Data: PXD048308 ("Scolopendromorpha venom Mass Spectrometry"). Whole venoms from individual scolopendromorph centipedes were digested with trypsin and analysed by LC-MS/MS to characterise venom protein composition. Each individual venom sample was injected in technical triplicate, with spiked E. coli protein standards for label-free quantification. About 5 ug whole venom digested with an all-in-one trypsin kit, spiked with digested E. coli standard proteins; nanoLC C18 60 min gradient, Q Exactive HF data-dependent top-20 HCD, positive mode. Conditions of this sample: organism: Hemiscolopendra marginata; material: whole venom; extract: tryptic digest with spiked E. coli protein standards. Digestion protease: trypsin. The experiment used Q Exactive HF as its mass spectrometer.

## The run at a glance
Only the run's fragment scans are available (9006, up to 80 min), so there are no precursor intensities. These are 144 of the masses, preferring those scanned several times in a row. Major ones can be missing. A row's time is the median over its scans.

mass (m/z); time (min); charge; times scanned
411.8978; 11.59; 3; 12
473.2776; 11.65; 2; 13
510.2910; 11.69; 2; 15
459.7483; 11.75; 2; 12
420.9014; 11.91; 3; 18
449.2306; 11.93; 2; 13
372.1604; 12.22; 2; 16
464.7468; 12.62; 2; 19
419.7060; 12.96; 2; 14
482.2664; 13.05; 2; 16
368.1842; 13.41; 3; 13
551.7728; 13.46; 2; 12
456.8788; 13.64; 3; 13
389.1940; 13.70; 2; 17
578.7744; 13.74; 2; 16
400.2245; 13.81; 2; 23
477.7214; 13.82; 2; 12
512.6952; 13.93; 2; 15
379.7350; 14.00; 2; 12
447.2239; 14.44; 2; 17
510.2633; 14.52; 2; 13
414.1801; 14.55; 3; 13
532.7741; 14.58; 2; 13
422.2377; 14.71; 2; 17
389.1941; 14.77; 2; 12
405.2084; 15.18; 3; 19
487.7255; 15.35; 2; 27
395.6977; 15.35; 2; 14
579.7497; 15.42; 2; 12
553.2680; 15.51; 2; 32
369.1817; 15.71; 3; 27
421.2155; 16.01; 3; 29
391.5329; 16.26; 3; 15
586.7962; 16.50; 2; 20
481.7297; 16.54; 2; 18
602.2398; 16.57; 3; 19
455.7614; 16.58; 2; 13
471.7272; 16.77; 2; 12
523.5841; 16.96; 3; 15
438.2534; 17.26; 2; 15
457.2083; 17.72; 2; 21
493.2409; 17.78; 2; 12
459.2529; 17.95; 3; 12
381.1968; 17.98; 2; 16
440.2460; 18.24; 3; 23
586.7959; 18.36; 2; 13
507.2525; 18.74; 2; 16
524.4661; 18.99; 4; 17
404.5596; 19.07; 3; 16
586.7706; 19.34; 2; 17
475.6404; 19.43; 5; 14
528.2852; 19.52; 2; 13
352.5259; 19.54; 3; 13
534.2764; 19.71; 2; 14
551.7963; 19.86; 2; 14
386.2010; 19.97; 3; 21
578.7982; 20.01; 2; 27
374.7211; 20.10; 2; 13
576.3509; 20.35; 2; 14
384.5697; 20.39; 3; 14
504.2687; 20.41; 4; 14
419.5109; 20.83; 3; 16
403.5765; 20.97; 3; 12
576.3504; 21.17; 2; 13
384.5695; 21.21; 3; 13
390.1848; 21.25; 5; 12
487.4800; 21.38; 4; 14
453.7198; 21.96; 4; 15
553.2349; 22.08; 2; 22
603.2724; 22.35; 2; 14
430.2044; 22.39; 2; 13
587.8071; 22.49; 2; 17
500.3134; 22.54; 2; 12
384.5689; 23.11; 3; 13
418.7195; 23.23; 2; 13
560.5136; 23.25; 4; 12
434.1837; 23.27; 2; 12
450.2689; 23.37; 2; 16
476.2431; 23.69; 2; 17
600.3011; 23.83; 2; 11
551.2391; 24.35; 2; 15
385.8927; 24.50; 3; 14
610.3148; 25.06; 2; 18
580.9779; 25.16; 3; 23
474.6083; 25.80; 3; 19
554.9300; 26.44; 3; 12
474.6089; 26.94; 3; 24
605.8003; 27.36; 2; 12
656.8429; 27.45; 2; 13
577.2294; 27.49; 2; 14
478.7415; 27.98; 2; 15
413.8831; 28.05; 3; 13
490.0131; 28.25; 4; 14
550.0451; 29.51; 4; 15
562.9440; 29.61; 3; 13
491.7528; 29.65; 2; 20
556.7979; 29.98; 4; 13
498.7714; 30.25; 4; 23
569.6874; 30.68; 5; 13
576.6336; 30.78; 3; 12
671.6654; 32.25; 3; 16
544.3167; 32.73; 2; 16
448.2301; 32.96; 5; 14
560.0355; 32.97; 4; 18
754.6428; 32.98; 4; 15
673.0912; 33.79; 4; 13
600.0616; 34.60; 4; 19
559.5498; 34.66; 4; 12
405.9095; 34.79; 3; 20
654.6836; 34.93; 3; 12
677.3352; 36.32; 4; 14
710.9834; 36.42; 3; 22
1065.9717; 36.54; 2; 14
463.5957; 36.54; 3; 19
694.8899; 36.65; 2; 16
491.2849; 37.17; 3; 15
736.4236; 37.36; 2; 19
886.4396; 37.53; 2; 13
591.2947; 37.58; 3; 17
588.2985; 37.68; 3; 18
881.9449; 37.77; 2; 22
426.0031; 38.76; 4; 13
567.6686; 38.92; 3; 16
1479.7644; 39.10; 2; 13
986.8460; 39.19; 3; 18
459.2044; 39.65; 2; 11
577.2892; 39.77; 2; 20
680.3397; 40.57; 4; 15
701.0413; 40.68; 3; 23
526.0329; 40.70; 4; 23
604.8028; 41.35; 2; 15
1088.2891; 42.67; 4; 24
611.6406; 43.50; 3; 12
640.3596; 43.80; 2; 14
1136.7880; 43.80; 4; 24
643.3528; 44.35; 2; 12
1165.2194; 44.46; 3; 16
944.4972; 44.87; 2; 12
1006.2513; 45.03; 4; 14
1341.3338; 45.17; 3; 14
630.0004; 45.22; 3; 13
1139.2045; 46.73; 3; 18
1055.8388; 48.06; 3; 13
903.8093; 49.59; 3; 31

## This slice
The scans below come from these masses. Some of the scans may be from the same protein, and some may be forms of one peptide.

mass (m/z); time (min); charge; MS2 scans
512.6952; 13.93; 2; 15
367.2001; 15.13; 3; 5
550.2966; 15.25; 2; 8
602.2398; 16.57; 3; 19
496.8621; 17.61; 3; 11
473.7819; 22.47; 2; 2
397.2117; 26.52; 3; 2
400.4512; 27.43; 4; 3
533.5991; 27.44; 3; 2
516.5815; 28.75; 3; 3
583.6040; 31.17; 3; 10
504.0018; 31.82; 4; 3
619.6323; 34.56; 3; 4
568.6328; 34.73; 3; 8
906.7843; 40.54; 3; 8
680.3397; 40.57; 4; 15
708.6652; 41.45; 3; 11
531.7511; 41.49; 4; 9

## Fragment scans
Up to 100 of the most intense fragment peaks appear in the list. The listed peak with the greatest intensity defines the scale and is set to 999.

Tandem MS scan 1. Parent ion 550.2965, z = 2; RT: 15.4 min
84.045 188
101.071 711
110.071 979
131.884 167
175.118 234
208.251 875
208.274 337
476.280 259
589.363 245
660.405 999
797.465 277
Rank 1: SSQHALTVTR
Chance of being right: 99%
Could also be: nothing close
Source protein: SLPTX11 (A0A646QI28, Hemiscolopendra marginata)
Explained peaks:
y1 175.118
y4 476.280
y5 589.363
y6 660.405
y7 797.465
immonium Q-NH3 84.045
immonium Q 101.071
immonium H 110.071

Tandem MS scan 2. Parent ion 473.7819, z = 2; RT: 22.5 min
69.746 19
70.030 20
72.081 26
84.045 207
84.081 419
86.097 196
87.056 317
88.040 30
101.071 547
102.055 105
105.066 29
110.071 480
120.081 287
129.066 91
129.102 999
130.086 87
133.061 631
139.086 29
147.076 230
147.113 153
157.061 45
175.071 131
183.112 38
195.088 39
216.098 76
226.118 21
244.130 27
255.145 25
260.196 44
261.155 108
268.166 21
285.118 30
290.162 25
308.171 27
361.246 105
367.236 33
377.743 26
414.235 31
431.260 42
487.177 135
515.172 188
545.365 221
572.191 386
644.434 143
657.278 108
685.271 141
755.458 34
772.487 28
Rank 1: SSQVALTIK
Chance of being right: 99%
Could also be: nothing close
Source protein: SLPTX11 (A0A646QI28, Hemiscolopendra marginata)
Explained peaks:
y1 147.113
y2 260.196
y3 361.246
y5 545.365
y6 644.434
y7 772.487
b2 175.071
y1-H2O 129.102
y1-NH3 130.086
y7-NH3 755.458
y7-H2O^2 377.743
b2-H2O 157.061
b3-H2O 285.118
a2 147.076
immonium V 72.081
immonium Q-NH3 84.045
immonium K-NH3 84.081
immonium L/I 86.097
immonium Q 101.071

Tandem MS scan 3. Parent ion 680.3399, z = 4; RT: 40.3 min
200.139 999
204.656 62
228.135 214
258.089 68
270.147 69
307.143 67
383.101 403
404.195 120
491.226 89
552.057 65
Rank 1: NIVSTIDHYKQHWETVLYSPC[+57.0215]K
Chance of being right: 60%
Could also be: nothing close
Source protein: SLPTX11 (A0A646QDL6, Hemiscolopendra marginata), if the peptide is right
Explained peaks:
y2 307.143
y3 404.195
y4 491.226
b2 228.135
a2 200.139
internal PC[+57.0215] 258.089

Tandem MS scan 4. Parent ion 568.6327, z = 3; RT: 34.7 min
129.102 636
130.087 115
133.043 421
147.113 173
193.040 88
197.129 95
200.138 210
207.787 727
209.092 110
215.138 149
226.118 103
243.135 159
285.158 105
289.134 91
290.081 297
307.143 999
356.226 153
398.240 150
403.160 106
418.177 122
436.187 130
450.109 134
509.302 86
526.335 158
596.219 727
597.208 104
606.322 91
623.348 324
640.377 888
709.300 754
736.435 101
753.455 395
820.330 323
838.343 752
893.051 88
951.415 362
Rank 1: NKIGINILEIC[+57.0215]EC[+57.0215]K
Chance of being right: 99%
Could also be: nothing close
Source protein: SLPTX11 (A0A646QDL6, Hemiscolopendra marginata)
Explained peaks:
y1 147.113
y2 307.143
y3 436.187
y4 596.219
y5 709.300
y6 838.343
y7 951.415
b3 356.226
b5 526.335
b6 640.377
b7 753.455
y1-H2O 129.102
y1-NH3 130.087
y2-H2O 289.134
y3-H2O 418.177
y6-H2O 820.330
b2-NH3 226.118
b5-NH3 509.302
b6-NH3 623.348
b7-NH3 736.435
internal LE-CO 215.138
internal LE 243.135
internal GIN 285.158
internal C[+57.0215]E 290.081
internal IGIN 398.240
internal C[+57.0215]EC[+57.0215] 450.109
immonium C(cam) 133.043

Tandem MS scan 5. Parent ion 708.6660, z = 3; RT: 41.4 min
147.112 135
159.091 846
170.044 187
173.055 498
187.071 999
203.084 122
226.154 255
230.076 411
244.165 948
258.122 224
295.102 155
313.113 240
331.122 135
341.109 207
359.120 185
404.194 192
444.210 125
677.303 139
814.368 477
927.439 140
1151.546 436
Rank 1: GDGEIMAWISHIHC[+57.0215]IC[+57.0215]PK
Chance of being right: 99%
Could also be: nothing close
Source protein: SLPTX11 (A0A646QDL6, Hemiscolopendra marginata)
Explained peaks:
y1 147.112
y2 244.165
y3 404.194
y5 677.303
y6 814.368
y7 927.439
y9 1151.546
b2 173.055
b3 230.076
b4 359.120
y2-H2O 226.154
b4-H2O 341.109
a4 331.122
internal GE 187.071
internal MA 203.084
internal AW 258.122
immonium W 159.091

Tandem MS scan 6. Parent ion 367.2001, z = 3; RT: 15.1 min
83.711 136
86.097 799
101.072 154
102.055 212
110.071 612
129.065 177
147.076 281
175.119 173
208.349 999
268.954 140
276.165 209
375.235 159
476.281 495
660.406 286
The same neutral mass as scan 1, at another charge and at about the same time. Recurring here: scan 1's y1, y4 and y6.
Rank 1: SSQHALTVTR
Chance of being right: 99%
Could also be: nothing close
Source protein: SLPTX11 (A0A646QI28, Hemiscolopendra marginata)
Explained peaks:
y1 175.119
y2 276.165
y3 375.235
y4 476.281
y6 660.406
a2 147.076
immonium L/I 86.097
immonium Q 101.072
immonium H 110.071

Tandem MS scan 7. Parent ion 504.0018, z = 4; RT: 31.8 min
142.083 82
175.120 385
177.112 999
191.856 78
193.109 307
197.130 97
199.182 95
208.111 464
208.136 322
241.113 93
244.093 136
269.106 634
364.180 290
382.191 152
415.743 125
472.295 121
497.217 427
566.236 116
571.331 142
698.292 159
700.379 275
Rank 1: HMIDSNEDQIIESLGRR
Chance of being right: 90%
Could also be: nothing close
Source protein: SLPTX11 (A0A646QDL6, Hemiscolopendra marginata)
Explained peaks:
y1 175.120
y7^2 415.743
y8^2 472.295
b2 269.106
b3 382.191
b4 497.217
b6 698.292
y5-NH3 571.331
y6-NH3 700.379
b3-H2O 364.180
b5-H2O 566.236
a2 241.113
internal NE 244.093

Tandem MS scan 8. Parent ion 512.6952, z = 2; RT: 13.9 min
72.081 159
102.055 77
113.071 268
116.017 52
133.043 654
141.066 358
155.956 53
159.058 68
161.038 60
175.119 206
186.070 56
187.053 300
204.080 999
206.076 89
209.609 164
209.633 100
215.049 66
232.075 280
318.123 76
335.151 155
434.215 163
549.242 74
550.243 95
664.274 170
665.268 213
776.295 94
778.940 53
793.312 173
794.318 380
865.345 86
Rank 1: C[+57.0215]AEDDVC[+57.0215]R
Chance of being right: 99%
Could also be: nothing close
Source protein: SLPTX11 (A0A646QDL6, Hemiscolopendra marginata)
Explained peaks:
y1 175.119
y2 335.151
y3 434.215
y4 549.242
y5 664.274
y6 793.312
b2 232.075
y2-NH3 318.123
y6-NH3 776.295
a1 133.043
a2 204.080
immonium V 72.081
immonium E 102.055

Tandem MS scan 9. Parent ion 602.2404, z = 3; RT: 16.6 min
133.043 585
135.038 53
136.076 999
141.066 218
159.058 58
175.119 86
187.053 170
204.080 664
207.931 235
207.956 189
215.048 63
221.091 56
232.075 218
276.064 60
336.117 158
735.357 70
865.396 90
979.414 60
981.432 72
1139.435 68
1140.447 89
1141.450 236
Rank 1: C[+57.0215]ADGYVC[+57.0215]DESQGKC[+57.0215]R
Chance of being right: 90%
Could also be: nothing close
Source protein: SLPTX4 (A0A646QID0, Hemiscolopendra marginata)
Explained peaks:
y1 175.119
y6 735.357
y8 979.414
b2 232.075
a1 133.043
a2 204.080
internal GY 221.091
internal C[+57.0215]D 276.064
internal DGY 336.117
immonium Y 136.076

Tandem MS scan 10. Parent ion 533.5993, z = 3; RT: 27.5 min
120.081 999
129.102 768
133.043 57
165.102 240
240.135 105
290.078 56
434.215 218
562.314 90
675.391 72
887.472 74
Rank 1: FC[+57.0215]EKFPDLKVC[+57.0215]R
Chance of being right: 90%
Could also be: nothing close
Source protein: SLPTX11 (A0A646QI28, Hemiscolopendra marginata)
Explained peaks:
y3 434.215
y4 562.314
y5 675.391
y7 887.472
internal C[+57.0215]E 290.078
immonium F 120.081
immonium C(cam) 133.043

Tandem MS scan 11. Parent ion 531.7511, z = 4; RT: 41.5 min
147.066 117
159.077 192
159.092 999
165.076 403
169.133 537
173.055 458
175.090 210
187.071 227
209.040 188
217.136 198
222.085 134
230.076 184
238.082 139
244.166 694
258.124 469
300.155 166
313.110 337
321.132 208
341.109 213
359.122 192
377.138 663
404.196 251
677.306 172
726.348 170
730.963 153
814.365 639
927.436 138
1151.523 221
The same neutral mass as scan 5, in a different charge state and at about the same time. Shared peaks include that scan's b3, b4, y2, y3, y5, y6, y7 and y9.
Rank 1: GDGEIMAWISHIHC[+57.0215]IC[+57.0215]PK
Chance of being right: 99%
Could also be: nothing close
Source protein: SLPTX11 (A0A646QDL6, Hemiscolopendra marginata)
Explained peaks:
y2 244.166
y3 404.196
y5 677.306
y6 814.365
y7 927.436
y9 1151.523
b2 173.055
b3 230.076
b4 359.122
b4-H2O 341.109
internal GE-CO 159.077
internal GE 187.071
internal AW 258.124
internal GEI 300.155
immonium W 159.092

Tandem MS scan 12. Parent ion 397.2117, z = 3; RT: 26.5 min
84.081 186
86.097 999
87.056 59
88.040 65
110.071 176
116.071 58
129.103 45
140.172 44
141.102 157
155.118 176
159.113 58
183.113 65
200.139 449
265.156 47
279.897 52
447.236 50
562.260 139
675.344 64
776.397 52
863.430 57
Rank 1: NIVSTIDHYK
Chance of being right: 99%
Could also be: nothing close
Source protein: SLPTX11 (A0A646QDL6, Hemiscolopendra marginata)
Explained peaks:
y3 447.236
y4 562.260
y5 675.344
y6 776.397
y7 863.430
y1-H2O 129.103
a1 87.056
a2 200.139
immonium K-NH3 84.081
immonium L/I 86.097
immonium D 88.040
immonium H 110.071

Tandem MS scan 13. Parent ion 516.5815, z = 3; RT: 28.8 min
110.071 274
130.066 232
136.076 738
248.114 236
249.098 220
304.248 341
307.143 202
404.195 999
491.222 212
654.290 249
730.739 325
Rank 1: QHWETVLYSPC[+57.0215]K
Chance of being right: 90%
Could also be: nothing close
Source protein: SLPTX11 (A0A646QDL6, Hemiscolopendra marginata)
Explained peaks:
y2 307.143
y3 404.195
y4 491.222
y5 654.290
b2-H2O 248.114
b2-NH3 249.098
immonium H 110.071
immonium Y 136.076

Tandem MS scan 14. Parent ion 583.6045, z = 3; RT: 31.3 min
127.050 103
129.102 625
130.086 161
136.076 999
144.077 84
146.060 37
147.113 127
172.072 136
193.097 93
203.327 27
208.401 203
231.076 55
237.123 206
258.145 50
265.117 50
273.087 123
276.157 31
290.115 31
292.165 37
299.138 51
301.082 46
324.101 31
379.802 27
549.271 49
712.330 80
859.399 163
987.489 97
Rank 1: NGYTYYKFYC[+57.0215]IEK
Chance of being right: 99%
Could also be: nothing close
Source protein: SLPTX11 (A0A646QDL6, Hemiscolopendra marginata)
Explained peaks:
y1 147.113
y2 276.157
y4 549.271
y5 712.330
y6 859.399
y7 987.489
b2 172.072
y1-H2O 129.102
y1-NH3 130.086
y2-H2O 258.145
a2 144.077
internal YT-CO 237.123
internal YT 265.117
internal YK 292.165
internal YC[+57.0215] 324.101
immonium Y 136.076

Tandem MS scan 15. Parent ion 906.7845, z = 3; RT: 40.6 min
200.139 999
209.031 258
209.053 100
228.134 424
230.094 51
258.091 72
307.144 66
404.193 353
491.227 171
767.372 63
Compared with scan 13, the neutral mass is about 1170.61 Da heavier. Recurring here: scan 13's y2, y3 and y4.
Rank 1: NIVSTIDHYKQHWETVLYSPC[+57.0215]K
Chance of being right: 60%
Could also be: nothing close
Source protein: SLPTX11 (A0A646QDL6, Hemiscolopendra marginata), if the peptide is right
Explained peaks:
y2 307.144
y3 404.193
y4 491.227
y6 767.372
b2 228.134
a2 200.139
internal PC[+57.0215]-CO 230.094
internal PC[+57.0215] 258.091

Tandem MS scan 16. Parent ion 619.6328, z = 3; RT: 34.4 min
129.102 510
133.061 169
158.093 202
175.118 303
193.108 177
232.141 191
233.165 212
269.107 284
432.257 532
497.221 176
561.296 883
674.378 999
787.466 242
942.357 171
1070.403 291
Compared with scan 7, this peptide measures about 156.10 Da lighter. Recurring here: that scan's b2, b4 and y1.
Rank 1: HMIDSNEDQIIESLGR
Chance of being right: 99%
Could also be: nothing close
Source protein: SLPTX11 (A0A646QDL6, Hemiscolopendra marginata)
Explained peaks:
y1 175.118
y2 232.141
y4 432.257
y5 561.296
y6 674.378
y7 787.466
b2 269.107
b4 497.221
b8 942.357
b9 1070.403
y1-NH3 158.093

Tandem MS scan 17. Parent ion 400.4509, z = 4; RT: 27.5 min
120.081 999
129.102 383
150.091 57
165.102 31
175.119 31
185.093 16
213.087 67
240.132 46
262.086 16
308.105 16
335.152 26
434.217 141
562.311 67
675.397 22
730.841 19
Same neutral mass as scan 10, in a different charge state and at about the same time. The peaks in common include that scan's y3, y4 and y5.
Rank 1: FC[+57.0215]EKFPDLKVC[+57.0215]R
Chance of being right: 99%
Could also be: nothing close
Source protein: SLPTX11 (A0A646QI28, Hemiscolopendra marginata)
Explained peaks:
y1 175.119
y2 335.152
y3 434.217
y4 562.311
y5 675.397
b2 308.105
internal PD-CO 185.093
internal PD 213.087
immonium F 120.081

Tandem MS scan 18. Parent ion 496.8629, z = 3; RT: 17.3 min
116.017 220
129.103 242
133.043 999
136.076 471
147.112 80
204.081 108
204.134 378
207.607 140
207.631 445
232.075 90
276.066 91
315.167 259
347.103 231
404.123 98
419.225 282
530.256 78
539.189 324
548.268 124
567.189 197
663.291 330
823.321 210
Against scan 9, the neutral mass is about 316.13 Da lighter. Shared peaks include scan 9's b2. Moved by the same mass: scan 9's y6 to 419.225 (y4 here), y8 to 663.291 (y6 here).
Rank 1: C[+57.0215]ADGYVC[+57.0215]DESQGK
Chance of being right: 99%
Could also be: nothing close
Source protein: SLPTX4 (A0A646QID0, Hemiscolopendra marginata)
Explained peaks:
y1 147.112
y2 204.134
y4 419.225
y5 548.268
y6 663.291
y7 823.321
b2 232.075
b3 347.103
b4 404.123
b5 567.189
y1-H2O 129.103
y3-NH3 315.167
y5-H2O 530.256
a1 133.043
a2 204.081
a5 539.189
internal C[+57.0215]D 276.066
immonium Y 136.076

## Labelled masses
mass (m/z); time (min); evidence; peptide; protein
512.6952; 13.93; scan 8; C[+57.0215]AEDDVC[+57.0215]R; SLPTX11 (A0A646QDL6)
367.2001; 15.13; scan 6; SSQHALTVTR; SLPTX11 (A0A646QI28)
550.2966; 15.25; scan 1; SSQHALTVTR; SLPTX11 (A0A646QI28)
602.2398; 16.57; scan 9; C[+57.0215]ADGYVC[+57.0215]DESQGKC[+57.0215]R; SLPTX4 (A0A646QID0)
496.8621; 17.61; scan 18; C[+57.0215]ADGYVC[+57.0215]DESQGK; SLPTX4 (A0A646QID0)
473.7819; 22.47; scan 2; SSQVALTIK; SLPTX11 (A0A646QI28)
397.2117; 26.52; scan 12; NIVSTIDHYK; SLPTX11 (A0A646QDL6)
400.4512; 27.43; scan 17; FC[+57.0215]EKFPDLKVC[+57.0215]R; SLPTX11 (A0A646QI28)
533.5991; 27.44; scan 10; FC[+57.0215]EKFPDLKVC[+57.0215]R; SLPTX11 (A0A646QI28)
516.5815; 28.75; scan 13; QHWETVLYSPC[+57.0215]K; SLPTX11 (A0A646QDL6)
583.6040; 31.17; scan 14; NGYTYYKFYC[+57.0215]IEK; SLPTX11 (A0A646QDL6)
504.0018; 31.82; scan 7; HMIDSNEDQIIESLGRR; SLPTX11 (A0A646QDL6)
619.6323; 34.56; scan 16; HMIDSNEDQIIESLGR; SLPTX11 (A0A646QDL6)
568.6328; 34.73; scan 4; NKIGINILEIC[+57.0215]EC[+57.0215]K; SLPTX11 (A0A646QDL6)
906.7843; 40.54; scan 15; NIVSTIDHYKQHWETVLYSPC[+57.0215]K (uncertain); SLPTX11 (A0A646QDL6), if the peptide is right
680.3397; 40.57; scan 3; NIVSTIDHYKQHWETVLYSPC[+57.0215]K (uncertain); SLPTX11 (A0A646QDL6), if the peptide is right
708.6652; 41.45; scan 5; GDGEIMAWISHIHC[+57.0215]IC[+57.0215]PK; SLPTX11 (A0A646QDL6)
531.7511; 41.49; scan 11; GDGEIMAWISHIHC[+57.0215]IC[+57.0215]PK; SLPTX11 (A0A646QDL6)

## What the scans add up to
- Scans 1, 2, 6, 10 and 17: 3 peptides of SLPTX11 (A0A646QI28, Hemiscolopendra marginata). These scans cover residues 68-89 and 183-191 of its 238 residues.
- Scans 4, 5, 7, 8, 11, 12, 13, 14 and 16: 8 peptides of SLPTX11 (A0A646QDL6, Hemiscolopendra marginata). These scans cover residues 27-43, 62-75, 127-144, 150-171, 176-183 and 221-233 of its 233 residues. Scans 3 and 15 may belong here too.
- Scans 9 and 18: 2 peptides of SLPTX4 (A0A646QID0, Hemiscolopendra marginata). These scans cover residues 48-62 of its 66 residues.